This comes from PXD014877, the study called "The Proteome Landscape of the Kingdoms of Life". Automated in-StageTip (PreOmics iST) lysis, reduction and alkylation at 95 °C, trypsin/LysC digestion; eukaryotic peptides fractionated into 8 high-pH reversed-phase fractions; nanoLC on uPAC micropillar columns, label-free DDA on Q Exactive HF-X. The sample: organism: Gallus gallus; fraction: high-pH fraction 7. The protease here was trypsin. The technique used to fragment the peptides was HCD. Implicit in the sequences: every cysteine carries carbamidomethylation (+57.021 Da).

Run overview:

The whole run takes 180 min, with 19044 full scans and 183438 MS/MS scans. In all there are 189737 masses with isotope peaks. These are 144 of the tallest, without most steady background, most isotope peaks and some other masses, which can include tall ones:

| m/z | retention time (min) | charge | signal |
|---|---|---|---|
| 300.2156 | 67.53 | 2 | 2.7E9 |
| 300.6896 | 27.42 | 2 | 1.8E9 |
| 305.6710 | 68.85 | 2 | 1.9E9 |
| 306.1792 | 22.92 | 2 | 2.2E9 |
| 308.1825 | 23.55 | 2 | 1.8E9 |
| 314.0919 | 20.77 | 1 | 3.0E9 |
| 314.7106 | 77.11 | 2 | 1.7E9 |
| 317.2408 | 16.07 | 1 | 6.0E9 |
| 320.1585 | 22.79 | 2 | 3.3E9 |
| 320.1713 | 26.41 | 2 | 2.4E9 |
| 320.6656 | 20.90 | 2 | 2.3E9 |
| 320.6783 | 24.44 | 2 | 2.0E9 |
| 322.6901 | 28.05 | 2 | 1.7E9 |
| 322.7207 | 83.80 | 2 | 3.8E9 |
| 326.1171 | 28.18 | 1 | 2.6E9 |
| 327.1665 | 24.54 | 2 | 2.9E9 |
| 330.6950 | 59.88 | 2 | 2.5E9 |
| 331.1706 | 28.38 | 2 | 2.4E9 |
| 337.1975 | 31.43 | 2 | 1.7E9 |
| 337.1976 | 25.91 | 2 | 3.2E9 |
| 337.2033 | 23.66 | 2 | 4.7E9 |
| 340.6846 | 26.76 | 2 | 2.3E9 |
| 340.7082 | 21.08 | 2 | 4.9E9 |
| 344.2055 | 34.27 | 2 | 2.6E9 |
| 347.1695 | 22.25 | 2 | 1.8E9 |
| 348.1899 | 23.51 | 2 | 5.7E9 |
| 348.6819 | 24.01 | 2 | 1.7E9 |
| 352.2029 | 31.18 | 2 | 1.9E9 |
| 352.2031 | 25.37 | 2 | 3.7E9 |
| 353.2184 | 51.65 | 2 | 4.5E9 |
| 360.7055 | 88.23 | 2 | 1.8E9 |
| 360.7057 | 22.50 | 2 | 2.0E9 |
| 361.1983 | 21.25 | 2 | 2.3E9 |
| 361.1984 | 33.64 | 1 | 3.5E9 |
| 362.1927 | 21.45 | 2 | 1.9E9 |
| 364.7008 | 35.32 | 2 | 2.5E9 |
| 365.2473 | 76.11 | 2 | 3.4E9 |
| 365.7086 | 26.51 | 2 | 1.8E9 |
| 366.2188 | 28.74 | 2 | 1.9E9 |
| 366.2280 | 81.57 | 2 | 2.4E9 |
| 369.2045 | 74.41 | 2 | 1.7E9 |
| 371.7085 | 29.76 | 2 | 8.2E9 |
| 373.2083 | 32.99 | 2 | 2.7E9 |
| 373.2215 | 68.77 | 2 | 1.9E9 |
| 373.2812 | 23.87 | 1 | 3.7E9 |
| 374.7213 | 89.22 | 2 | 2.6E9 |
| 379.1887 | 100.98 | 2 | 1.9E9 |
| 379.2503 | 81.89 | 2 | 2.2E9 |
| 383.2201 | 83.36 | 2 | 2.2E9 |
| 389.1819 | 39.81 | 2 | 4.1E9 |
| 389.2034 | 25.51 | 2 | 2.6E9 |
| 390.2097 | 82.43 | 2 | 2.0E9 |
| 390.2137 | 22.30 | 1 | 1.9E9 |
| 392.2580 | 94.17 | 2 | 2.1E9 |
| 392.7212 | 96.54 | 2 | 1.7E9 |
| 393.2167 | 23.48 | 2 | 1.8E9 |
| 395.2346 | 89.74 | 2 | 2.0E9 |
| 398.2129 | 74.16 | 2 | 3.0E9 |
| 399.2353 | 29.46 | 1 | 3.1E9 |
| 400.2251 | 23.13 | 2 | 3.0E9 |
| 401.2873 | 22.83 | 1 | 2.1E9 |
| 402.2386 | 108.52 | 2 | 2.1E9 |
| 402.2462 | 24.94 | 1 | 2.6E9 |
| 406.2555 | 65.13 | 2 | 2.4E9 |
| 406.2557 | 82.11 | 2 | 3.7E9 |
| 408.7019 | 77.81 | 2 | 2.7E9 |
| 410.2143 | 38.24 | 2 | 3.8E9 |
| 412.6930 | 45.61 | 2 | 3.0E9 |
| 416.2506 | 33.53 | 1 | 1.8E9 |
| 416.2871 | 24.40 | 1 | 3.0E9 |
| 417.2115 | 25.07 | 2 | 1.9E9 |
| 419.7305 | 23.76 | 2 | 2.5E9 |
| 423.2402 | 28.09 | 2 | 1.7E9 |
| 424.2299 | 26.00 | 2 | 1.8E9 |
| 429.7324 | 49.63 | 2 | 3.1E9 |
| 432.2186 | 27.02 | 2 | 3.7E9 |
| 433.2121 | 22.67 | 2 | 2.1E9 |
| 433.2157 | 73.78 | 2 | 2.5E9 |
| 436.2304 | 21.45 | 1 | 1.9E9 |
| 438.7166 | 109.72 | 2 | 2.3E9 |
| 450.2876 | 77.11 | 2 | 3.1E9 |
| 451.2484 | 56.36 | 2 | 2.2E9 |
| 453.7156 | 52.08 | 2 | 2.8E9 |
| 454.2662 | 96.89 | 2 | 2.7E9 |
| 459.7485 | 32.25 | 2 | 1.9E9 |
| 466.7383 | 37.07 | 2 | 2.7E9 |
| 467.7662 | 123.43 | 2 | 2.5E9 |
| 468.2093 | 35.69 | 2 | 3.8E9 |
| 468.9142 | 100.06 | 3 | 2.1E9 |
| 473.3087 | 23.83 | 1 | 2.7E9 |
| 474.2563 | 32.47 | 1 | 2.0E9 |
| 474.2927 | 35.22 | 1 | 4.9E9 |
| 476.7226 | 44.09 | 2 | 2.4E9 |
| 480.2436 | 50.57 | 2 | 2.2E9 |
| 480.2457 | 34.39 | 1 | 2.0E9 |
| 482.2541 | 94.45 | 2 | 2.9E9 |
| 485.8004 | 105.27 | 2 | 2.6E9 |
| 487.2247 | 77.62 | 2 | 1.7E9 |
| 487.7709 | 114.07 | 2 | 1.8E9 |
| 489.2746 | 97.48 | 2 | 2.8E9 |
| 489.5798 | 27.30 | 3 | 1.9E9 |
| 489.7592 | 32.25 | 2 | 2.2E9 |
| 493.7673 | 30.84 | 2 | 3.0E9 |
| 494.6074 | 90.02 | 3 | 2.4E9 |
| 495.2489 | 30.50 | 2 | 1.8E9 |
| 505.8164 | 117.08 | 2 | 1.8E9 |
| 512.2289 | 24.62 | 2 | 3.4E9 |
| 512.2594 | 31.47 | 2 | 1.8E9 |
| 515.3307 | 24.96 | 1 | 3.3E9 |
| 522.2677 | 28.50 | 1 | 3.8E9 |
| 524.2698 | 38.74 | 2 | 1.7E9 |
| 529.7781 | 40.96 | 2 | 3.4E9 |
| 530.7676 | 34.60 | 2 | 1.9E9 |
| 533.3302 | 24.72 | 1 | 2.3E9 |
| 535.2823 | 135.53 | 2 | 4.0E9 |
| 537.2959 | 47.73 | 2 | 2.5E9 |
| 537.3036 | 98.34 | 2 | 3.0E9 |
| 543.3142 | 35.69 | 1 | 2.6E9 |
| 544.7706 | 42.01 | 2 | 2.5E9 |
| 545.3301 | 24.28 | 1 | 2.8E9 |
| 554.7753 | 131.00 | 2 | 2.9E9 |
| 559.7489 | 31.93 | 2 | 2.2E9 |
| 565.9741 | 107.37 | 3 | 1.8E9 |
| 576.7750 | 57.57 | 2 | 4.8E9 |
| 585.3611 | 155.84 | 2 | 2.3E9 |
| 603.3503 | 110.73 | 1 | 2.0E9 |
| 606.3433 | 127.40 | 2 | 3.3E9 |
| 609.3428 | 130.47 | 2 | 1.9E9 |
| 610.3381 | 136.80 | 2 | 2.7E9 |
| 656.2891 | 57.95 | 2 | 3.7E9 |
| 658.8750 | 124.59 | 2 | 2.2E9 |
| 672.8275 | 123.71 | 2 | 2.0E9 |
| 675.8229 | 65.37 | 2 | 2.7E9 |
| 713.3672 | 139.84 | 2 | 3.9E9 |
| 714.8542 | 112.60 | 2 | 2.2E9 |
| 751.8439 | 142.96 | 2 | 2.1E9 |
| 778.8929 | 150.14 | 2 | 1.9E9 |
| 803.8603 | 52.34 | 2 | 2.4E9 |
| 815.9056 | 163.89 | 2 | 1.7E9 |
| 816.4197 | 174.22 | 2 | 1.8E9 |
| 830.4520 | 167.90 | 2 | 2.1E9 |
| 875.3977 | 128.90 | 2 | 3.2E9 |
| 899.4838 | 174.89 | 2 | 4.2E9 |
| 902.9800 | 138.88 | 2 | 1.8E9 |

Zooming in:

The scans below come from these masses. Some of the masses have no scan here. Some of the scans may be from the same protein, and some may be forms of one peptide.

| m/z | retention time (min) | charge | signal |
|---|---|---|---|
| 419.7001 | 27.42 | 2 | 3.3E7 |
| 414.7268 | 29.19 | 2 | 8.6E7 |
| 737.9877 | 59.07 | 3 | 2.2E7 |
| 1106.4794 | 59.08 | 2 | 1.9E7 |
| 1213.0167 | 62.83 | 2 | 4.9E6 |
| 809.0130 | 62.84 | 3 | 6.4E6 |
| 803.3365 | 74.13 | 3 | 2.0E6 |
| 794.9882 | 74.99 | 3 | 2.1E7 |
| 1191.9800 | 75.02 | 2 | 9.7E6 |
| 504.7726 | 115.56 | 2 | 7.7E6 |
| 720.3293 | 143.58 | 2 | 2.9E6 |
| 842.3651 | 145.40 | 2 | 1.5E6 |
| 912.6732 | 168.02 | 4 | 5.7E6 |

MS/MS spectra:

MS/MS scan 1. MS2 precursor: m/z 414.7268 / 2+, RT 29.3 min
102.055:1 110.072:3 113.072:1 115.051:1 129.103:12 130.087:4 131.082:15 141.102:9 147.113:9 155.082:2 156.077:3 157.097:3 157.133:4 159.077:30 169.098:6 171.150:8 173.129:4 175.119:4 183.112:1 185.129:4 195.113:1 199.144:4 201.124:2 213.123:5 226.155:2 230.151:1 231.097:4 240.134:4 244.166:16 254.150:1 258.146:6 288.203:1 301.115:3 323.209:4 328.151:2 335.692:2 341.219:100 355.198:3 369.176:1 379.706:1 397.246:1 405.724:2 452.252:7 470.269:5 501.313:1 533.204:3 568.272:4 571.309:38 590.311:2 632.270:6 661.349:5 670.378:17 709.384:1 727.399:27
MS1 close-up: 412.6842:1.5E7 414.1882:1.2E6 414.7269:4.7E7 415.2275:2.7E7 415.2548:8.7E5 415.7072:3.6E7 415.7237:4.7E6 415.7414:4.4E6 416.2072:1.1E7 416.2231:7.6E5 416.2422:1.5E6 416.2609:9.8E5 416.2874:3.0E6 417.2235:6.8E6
Sequence: TGVTEPPK
P(correct): 99%
From: E3 SUMO-protein ligase RanBP2 (LOC776067, A0A8V0YKW9)
Peak identities:
- y3, 341.219
- y5, 571.309
- b2, 159.077
- y7, 727.399
- y6, 670.378
- y2, 244.166
- a2, 131.082
- y1-18, 129.103
- y1, 147.113
- y4-18, 452.252
- b3, 258.146
- y3-18, 323.209
- int TE, 231.097
- y1-17, 130.087
- int VT-28, 173.129
- b3-18, 240.134
- int GV, 157.097
- y7-18^2, 355.198
- y2-18, 226.155
- int TEP, 328.151
- int VT, 201.124
- y6^2, 335.692
- p-18^2, 405.724
- int VT-18, 183.112
- a3, 230.151
- y7-18, 709.384
- int PP, 195.113
- immonium E, 102.055

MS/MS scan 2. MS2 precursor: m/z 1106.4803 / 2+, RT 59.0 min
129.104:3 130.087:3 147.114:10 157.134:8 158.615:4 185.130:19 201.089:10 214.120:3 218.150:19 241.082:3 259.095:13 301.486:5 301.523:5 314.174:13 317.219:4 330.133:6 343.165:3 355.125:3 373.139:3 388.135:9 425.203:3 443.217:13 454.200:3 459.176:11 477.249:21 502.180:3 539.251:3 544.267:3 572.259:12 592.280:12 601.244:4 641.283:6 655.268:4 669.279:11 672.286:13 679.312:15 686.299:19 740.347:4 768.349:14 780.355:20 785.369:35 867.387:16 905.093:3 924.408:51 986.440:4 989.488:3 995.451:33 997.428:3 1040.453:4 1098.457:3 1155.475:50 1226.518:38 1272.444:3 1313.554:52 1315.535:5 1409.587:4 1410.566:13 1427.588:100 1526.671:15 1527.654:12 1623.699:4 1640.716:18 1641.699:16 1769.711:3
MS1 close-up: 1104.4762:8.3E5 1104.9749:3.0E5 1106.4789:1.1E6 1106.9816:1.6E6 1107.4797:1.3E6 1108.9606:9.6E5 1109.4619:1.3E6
Sequence: IAEEENVNSACAGSTSDCVAK
P(correct): 99%
From: E3 SUMO-protein ligase RanBP2 (LOC776067, A0A8V0YKW9)
Peak identities:
- y14, 1427.588
- y13, 1313.554
- y9, 924.408
- y11, 1155.475
- y12, 1226.518
- b7, 785.369
- y10, 995.451
- y4, 477.249
- y7, 780.355
- b6, 686.299
- b2, 185.130
- y2, 218.150
- y16, 1640.716
- y8, 867.387
- y15, 1526.671
- y6, 679.312
- b7-17, 768.349
- y14-17, 1410.566
- b3, 314.174
- int EE, 259.095
- b4, 443.217
- y5, 592.280
- b5, 572.259
- b6-17, 669.279
- int AEEE, 459.176
- y1, 147.114
- int AE, 201.089
- int EEE, 388.135
- a2, 157.134
- int AEE, 330.133
- y14-18, 1409.587
- y16-17, 1623.699
- y3, 317.219
- b10-17, 1040.453
- b9, 986.440
- a5, 544.267
- int EEN, 373.139
- int EE-18, 241.082
- y17, 1769.711
- int NV, 214.120
- y1-18, 129.104
- b4-18, 425.203
- int EEN-18, 355.125
- int EEEN, 502.180
- y1-17, 130.087

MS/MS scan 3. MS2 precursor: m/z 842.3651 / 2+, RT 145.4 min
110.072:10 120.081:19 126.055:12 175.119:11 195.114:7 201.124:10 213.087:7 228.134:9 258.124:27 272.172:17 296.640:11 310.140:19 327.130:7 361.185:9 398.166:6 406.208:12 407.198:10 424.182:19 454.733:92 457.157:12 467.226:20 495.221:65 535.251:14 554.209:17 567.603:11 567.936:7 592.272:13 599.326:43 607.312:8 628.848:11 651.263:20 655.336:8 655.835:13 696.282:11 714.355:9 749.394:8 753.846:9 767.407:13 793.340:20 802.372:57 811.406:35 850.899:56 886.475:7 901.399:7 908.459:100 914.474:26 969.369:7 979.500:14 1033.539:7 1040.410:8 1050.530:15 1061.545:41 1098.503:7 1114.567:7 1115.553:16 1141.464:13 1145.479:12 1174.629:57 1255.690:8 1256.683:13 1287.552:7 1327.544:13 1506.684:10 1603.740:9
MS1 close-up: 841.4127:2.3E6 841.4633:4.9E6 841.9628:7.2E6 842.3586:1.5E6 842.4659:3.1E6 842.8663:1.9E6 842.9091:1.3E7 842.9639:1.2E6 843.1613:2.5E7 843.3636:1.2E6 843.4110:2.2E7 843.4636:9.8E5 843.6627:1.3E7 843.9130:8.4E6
Sequence: AWVWTACDFADGER
P(correct): 90%
From: E3 SUMO-protein ligase RanBP2 (LOC776067, A0A8V0YKW9)
Peak identities:
- b2, 258.124
- immonium F, 120.081
- y10, 1141.464
- y11, 1327.544
- y1, 175.119
- y3, 361.185
- y9, 1040.410
- y8, 969.369

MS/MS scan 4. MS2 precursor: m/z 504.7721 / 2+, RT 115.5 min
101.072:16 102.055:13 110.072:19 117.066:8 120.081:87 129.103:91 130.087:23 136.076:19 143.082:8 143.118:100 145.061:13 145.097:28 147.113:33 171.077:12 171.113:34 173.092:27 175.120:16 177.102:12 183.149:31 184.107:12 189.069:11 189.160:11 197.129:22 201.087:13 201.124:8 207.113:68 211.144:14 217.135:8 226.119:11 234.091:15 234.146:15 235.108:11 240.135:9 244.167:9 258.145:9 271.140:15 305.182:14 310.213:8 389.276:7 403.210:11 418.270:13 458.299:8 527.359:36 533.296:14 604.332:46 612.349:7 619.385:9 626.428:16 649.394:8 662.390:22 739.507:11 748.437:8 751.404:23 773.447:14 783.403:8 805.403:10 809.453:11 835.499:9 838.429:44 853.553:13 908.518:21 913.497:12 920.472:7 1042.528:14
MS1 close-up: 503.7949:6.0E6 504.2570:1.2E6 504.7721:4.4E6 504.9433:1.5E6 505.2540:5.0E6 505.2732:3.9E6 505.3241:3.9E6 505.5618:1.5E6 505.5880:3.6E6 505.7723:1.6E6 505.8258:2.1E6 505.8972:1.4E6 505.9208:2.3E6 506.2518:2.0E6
Sequence: GLSFADLASK
P(correct): 99%
From: E3 SUMO-protein ligase RanBP2 (LOC776067, A0A8V0YKW9)
Peak identities:
- a2, 143.118
- y1-18, 129.103
- immonium F, 120.081
- y6, 604.332
- y8, 838.429
- b2, 171.113
- y1, 147.113
- y1-17, 130.087
- y7, 751.404
- y2, 234.146
- y3, 305.182
- y5, 533.296
- y4, 418.270
- b3-18, 240.135
- b3, 258.145

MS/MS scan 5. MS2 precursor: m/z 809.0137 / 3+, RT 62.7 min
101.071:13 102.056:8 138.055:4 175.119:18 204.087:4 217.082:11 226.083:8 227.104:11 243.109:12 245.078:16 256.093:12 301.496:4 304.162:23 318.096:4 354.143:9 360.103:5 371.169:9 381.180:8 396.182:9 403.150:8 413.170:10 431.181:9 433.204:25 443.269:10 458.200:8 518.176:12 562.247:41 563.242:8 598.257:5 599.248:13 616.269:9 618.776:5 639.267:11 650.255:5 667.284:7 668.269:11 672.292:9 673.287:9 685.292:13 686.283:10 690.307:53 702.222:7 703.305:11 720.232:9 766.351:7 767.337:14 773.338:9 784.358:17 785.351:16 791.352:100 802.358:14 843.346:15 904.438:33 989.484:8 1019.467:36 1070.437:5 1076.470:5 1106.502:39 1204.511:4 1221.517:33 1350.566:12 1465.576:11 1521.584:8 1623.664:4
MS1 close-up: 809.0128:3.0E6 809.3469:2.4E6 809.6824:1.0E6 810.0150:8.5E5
Sequence: QNQSGTSVGTDEDSDLTQEEER
P(correct): 99%
From: E3 SUMO-protein ligase RanBP2 (LOC776067, A0A8V0YKW9)
Peak identities:
- y6, 791.352
- y5, 690.307
- y4, 562.247
- y9, 1106.502
- y8, 1019.467
- y10, 1221.517
- y7, 904.438
- y3, 433.204
- y2, 304.162
- y1, 175.119
- b8-18, 784.358
- b8-17, 785.351
- int DE, 245.078
- b6-17, 599.248
- a1, 101.071
- b7-18, 685.292
- b2, 243.109
- y11, 1350.566
- int TD, 217.082
- b7, 703.305
- b7-17, 686.283
- y6-18, 773.338
- y5-17, 673.287
- int DSDL, 431.181
- b3-17, 354.143
- b3, 371.169
- y5-18, 672.292
- b6, 616.269
- y6^2, 396.182
- immonium E, 102.056
- b2-17, 226.083
- b4, 458.200
- b15, 1521.584
- int DED, 360.103
- b6-18, 598.257
- b12, 1204.511
- int DSD, 318.096
- y14, 1623.664

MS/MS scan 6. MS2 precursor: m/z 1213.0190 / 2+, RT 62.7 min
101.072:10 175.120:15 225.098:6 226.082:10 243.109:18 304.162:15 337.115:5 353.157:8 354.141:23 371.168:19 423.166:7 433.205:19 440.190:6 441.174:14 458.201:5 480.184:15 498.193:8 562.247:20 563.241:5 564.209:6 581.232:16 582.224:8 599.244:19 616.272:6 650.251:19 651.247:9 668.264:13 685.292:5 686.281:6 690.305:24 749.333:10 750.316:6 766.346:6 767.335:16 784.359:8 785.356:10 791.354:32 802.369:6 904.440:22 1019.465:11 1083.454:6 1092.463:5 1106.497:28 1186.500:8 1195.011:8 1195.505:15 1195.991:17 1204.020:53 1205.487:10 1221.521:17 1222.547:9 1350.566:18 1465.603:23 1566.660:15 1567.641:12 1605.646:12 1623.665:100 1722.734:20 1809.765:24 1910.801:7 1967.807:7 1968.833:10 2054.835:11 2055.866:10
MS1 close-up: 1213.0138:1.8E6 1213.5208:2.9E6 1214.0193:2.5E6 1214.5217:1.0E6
The same neutral mass as scan 5, at another charge and at about the same time. Recurring here: scan 5's y5, y6, y7, y8, y9, y10, y11 and y14.
Sequence: QNQSGTSVGTDEDSDLTQEEER
P(correct): 99%
From: E3 SUMO-protein ligase RanBP2 (LOC776067, A0A8V0YKW9)
Peak identities:
- y14, 1623.665
- p-18^2, 1204.020
- y6, 791.354
- y9, 1106.497
- y5, 690.305
- y16, 1809.765
- y12, 1465.603
- b3-17, 354.141
- y7, 904.440
- y4, 562.247
- y15, 1722.734
- b6-17, 599.244
- b3, 371.168
- y3, 433.205
- b2, 243.109
- y11, 1350.566
- y10, 1221.521
- y1, 175.120
- y2, 304.162
- b4-17, 441.174
- y14-18, 1605.646
- y8, 1019.465
- a1, 101.072
- b2-17, 226.082
- b5-17, 498.193
- b12-18, 1186.500
- b3-18, 353.157
- b8-18, 784.359
- y17, 1910.801
- b8, 802.369
- b2-18, 225.098
- b6, 616.272
- b7-17, 686.281
- y20-17^2, 1083.454
- b4-18, 440.190
- b7-18, 685.292
- b4, 458.201

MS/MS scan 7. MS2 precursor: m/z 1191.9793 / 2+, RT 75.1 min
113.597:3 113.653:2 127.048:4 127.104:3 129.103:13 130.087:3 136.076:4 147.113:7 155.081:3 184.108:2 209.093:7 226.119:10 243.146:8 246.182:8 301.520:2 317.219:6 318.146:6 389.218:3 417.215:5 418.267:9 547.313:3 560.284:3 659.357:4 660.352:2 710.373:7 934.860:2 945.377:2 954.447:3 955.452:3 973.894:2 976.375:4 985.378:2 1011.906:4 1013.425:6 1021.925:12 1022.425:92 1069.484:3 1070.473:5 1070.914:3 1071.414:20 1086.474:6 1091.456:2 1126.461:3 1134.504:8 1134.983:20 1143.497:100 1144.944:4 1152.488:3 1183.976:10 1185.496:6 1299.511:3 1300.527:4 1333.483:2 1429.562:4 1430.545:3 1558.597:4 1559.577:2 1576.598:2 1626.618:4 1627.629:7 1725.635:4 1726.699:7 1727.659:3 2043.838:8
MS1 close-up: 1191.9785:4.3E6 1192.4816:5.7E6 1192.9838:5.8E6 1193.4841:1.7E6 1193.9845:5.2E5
Sequence: NKPGYVS[Phospho]EEDDDEDYETAVK
P(correct): 90%
From: E3 SUMO-protein ligase RanBP2 (LOC776067, A0A8V0YKW9)
Peak identities:
- y1-18, 129.103
- y18-98^2, 1021.925
- b2-17, 226.119
- y4, 418.267
- y2, 246.182
- b2, 243.146
- y1, 147.113
- y6, 710.373
- y14-98 isotope, 1627.629
- int PGY, 318.146
- y3, 317.219
- int PGYV, 417.215
- immonium Y, 136.076
- b6, 659.357
- y14-98, 1626.618
- y8 isotope, 955.452
- y5, 547.313
- y18^2, 1070.914
- b5, 560.284
- y8, 954.447
- y1-17, 130.087

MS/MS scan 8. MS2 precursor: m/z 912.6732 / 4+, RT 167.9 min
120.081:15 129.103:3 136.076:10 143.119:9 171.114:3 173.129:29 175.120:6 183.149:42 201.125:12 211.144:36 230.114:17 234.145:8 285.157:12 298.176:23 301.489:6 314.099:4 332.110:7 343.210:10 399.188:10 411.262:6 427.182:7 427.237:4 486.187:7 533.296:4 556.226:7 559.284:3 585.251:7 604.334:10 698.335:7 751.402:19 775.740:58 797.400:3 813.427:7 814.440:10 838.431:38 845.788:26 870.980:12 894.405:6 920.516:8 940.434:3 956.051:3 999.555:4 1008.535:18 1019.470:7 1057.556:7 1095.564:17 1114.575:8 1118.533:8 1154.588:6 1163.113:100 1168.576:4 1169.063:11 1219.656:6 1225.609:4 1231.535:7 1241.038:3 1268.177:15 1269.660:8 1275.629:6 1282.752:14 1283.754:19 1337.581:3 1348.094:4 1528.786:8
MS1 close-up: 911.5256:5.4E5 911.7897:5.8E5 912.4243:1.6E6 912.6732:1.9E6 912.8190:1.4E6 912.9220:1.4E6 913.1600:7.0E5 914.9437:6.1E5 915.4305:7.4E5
Sequence: ESDLECSESTQEHKPISFGFGNASGLSFADLASK at M+2
P(correct): 85%
From: E3 SUMO-protein ligase RanBP2 (LOC776067, A0A8V0YKW9)
Peak identities:
- y8, 838.431
- int PIS, 298.176
- y7, 751.402
- y10, 1008.535
- y11, 1095.564
- immonium F, 120.081
- y4-17^2, 201.125
- y6, 604.334
- y2, 234.145
- b4-18, 427.182
- b3, 332.110
- y21^2, 1057.556
- b22-18^2, 1231.535
- b5-18, 556.226
- b25^2, 1348.094
- y5, 533.296
- b3-18, 314.099
- y1-18, 129.103

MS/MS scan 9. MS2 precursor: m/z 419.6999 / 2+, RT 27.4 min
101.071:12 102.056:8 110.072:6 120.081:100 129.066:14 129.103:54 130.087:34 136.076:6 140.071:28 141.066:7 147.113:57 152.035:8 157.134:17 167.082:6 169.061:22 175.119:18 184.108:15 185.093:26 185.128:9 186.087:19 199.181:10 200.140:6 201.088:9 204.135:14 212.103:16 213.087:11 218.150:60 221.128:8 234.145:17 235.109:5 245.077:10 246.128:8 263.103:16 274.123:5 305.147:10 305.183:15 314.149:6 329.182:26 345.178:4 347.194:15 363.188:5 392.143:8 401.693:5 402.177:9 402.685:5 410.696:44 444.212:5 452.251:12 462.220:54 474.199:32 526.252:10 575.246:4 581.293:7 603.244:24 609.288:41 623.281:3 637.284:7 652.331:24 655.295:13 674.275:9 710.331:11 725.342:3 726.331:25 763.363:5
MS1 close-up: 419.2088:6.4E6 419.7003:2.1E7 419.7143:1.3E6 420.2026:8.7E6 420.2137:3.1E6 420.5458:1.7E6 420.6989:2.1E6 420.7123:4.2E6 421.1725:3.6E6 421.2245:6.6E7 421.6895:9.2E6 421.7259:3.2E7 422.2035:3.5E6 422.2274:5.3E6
Sequence: QTFDEAK
P(correct): 98%
From: E3 SUMO-protein ligase RanBP2 (LOC776067, A0A8V0YKW9)
Peak identities:
- immonium F, 120.081
- y2, 218.150
- y1, 147.113
- y4, 462.220
- y1-18, 129.103
- p-18^2, 410.696
- y5, 609.288
- y1-17, 130.087
- b4-18, 474.199
- y3-18, 329.182
- b5-18, 603.244
- int FD, 263.103
- b2-18, 212.103
- y3, 347.194
- a1, 101.071
- y6, 710.331
- b2-17, 213.087
- int DE, 245.077
- y5^2, 305.147
- int EA, 201.088
- b6-18, 674.275
- int FDE, 392.143
- immonium E, 102.056
- y2-18, 200.140
- y4-18, 444.212
- int FD-28, 235.109

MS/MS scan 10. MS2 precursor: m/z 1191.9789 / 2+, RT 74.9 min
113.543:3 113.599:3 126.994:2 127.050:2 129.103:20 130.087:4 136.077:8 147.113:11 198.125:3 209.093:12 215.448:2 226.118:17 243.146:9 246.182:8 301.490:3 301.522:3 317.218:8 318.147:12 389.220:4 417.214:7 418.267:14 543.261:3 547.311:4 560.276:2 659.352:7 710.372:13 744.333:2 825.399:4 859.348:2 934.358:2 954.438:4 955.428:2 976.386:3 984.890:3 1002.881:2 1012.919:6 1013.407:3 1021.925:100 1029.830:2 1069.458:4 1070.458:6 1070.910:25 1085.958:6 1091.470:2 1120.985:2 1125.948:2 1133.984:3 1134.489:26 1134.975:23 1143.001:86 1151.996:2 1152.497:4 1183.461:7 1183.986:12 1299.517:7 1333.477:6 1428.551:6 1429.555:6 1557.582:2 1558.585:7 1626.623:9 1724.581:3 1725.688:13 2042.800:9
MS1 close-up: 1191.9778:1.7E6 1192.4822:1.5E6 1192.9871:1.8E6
The same precursor as scan 7 and at about the same time. Recurring here: that scan's y1, y2, y3, y4, y5, y6, y8 and y18^2.
Sequence: NKPGYVS[Phospho]EEDDDEDYETAVK
P(correct): 98%
From: E3 SUMO-protein ligase RanBP2 (LOC776067, A0A8V0YKW9)
Peak identities:
- y18-98^2, 1021.925
- p-98^2, 1143.001
- y18^2, 1070.910
- y19^2, 1134.975
- y1-18, 129.103
- b2-17, 226.118
- y4, 418.267
- y6, 710.372
- y15-98, 1725.688
- int PGY, 318.147
- y1, 147.113
- y18-98, 2042.800
- b2, 243.146
- y14-98, 1626.623
- y2, 246.182
- y3, 317.218
- immonium Y, 136.077
- int PGYV, 417.214
- b6, 659.352
- y11, 1299.517
- p-17^2, 1183.461
- b13, 1558.585
- y12 isotope, 1429.555
- y12, 1428.551
- y19-98^2, 1085.958
- y8, 954.438
- y9, 1069.458
- y5, 547.311
- y1-17, 130.087
- y7, 825.399
- y14, 1724.581
- b5-17, 543.261
- b17-98^2, 984.890
- b16-98^2, 934.358
- b5, 560.276
- y13, 1557.582
- y19-18^2, 1125.948

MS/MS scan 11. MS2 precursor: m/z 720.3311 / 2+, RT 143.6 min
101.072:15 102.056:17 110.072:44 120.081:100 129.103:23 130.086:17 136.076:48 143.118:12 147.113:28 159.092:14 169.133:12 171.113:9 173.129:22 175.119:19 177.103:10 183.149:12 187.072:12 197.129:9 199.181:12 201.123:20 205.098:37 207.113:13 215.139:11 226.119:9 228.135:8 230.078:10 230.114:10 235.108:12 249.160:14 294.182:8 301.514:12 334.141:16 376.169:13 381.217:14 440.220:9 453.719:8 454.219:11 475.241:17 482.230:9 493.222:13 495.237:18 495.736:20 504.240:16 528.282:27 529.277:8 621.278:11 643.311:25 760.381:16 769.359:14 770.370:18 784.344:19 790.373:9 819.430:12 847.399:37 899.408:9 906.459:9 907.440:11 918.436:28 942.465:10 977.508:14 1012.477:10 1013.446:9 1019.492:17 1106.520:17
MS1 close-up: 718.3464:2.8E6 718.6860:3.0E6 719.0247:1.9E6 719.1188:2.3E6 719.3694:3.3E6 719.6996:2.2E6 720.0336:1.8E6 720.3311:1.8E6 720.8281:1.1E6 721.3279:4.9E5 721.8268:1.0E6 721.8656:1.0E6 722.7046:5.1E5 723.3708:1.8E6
Sequence: FGESTAGFN[Deamidated]FSFK
P(correct): 98%
From: E3 SUMO-protein ligase RanBP2 (LOC776067, A0A8V0YKW9)
Peak identities:
- immonium F, 120.081
- b2, 205.098
- y7, 847.399
- y8, 918.436
- y1, 147.113
- y4, 528.282
- y5, 643.311
- y1-18, 129.103
- y10, 1106.520
- immonium E, 102.056
- y1-17, 130.086
- y9, 1019.492
- b3, 334.141
- y3, 381.217
- a2, 177.103
- int TAG, 230.114
- y6, 790.373
- y2, 294.182

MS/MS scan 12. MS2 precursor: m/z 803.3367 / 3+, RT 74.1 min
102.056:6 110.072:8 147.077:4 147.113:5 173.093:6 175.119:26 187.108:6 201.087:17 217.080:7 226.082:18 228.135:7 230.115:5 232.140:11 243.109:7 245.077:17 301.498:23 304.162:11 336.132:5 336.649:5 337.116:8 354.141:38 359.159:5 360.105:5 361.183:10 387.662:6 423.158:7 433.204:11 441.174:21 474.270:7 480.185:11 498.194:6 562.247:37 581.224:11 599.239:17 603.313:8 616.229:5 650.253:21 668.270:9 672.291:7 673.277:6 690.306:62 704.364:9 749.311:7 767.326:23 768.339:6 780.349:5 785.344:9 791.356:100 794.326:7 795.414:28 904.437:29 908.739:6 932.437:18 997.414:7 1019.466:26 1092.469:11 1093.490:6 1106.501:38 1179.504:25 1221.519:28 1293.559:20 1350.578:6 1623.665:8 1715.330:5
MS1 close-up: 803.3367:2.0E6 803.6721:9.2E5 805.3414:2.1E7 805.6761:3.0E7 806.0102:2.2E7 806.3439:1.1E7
Relative to scan 5, this peptide measures about 17.03 Da lighter. Recurring here: that scan's y5, y6, y7, y8, y9, y10, y11 and y14. Shifted by that mass: scan 5's b2 to 226.082, b3 to 354.141, b4 to 441.174, b6 to 599.239.
Sequence: [Gln->pyro-Glu]-QNQSGTSVGTDEDSDLTQEEER
P(correct): 99%
From: E3 SUMO-protein ligase RanBP2 (LOC776067, A0A8V0YKW9)
Peak identities:
- y6, 791.356
- y5, 690.306
- y9, 1106.501
- b3, 354.141
- y4, 562.247
- y7, 904.437
- y10, 1221.519
- y8, 1019.466
- y1, 175.119
- b8-18, 767.326
- b4, 441.174
- b2, 226.082
- b6, 599.239
- int DE, 245.077
- y2, 304.162
- b5-18, 480.185
- y3, 433.204
- b7-18, 668.270
- b8, 785.344
- y14, 1623.665
- b3-17, 337.116
- int NQ, 243.109
- int TD, 217.080
- y5-18, 672.291
- b4-18, 423.158
- b5, 498.194
- int SV, 187.108
- y5-17, 673.277
- y11, 1350.578
- immonium E, 102.056
- y5-18^2, 336.649
- int TQE, 359.159
- int DED, 360.105
- int TQ, 230.115
- b3-18, 336.132
Looks chimeric with: EALNSCNNTEIEGR/2 at m/z 803.86, with b2 201.087, y2 232.140, y3 361.183, y4 474.270, y5 603.313, y9 1092.469, y10 1179.504

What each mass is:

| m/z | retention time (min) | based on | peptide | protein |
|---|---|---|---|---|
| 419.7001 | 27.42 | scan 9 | QTFDEAK | E3 SUMO-protein ligase RanBP2 (A0A8V0YKW9) |
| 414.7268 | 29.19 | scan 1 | TGVTEPPK | E3 SUMO-protein ligase RanBP2 (A0A8V0YKW9) |
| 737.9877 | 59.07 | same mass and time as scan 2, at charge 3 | IAEEENVNSACAGSTSDCVAK | E3 SUMO-protein ligase RanBP2 (A0A8V0YKW9) |
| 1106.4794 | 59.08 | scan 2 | IAEEENVNSACAGSTSDCVAK | E3 SUMO-protein ligase RanBP2 (A0A8V0YKW9) |
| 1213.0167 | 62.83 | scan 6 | QNQSGTSVGTDEDSDLTQEEER | E3 SUMO-protein ligase RanBP2 (A0A8V0YKW9) |
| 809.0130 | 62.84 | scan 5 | QNQSGTSVGTDEDSDLTQEEER | E3 SUMO-protein ligase RanBP2 (A0A8V0YKW9) |
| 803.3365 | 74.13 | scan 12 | [Gln->pyro-Glu]-QNQSGTSVGTDEDSDLTQEEER | E3 SUMO-protein ligase RanBP2 (A0A8V0YKW9) |
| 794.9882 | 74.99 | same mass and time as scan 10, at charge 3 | NKPGYVS[Phospho]EEDDDEDYETAVK | E3 SUMO-protein ligase RanBP2 (A0A8V0YKW9) |
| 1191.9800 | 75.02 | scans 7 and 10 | NKPGYVS[Phospho]EEDDDEDYETAVK | E3 SUMO-protein ligase RanBP2 (A0A8V0YKW9) |
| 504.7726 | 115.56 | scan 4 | GLSFADLASK | E3 SUMO-protein ligase RanBP2 (A0A8V0YKW9) |
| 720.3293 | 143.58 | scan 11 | FGESTAGFN[Deamidated]FSFK | E3 SUMO-protein ligase RanBP2 (A0A8V0YKW9) |
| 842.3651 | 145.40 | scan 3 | AWVWTACDFADGER | E3 SUMO-protein ligase RanBP2 (A0A8V0YKW9) |
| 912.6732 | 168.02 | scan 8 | ESDLECSESTQEHKPISFGFGNASGLSFADLASK at M+2 | E3 SUMO-protein ligase RanBP2 (A0A8V0YKW9) |

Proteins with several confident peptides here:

- Scans 1, 2, 3, 4, 5, 6, 7, 8, 9, 10, 11 and 12: 9 peptides of E3 SUMO-protein ligase RanBP2 (LOC776067, A0A8V0YKW9). These scans cover residues 2003-2023, 2070-2082, 2094-2115, 2211-2224, 2244-2250, 2381-2388, 2491-2510 and 2658-2691 of its 3054 residues.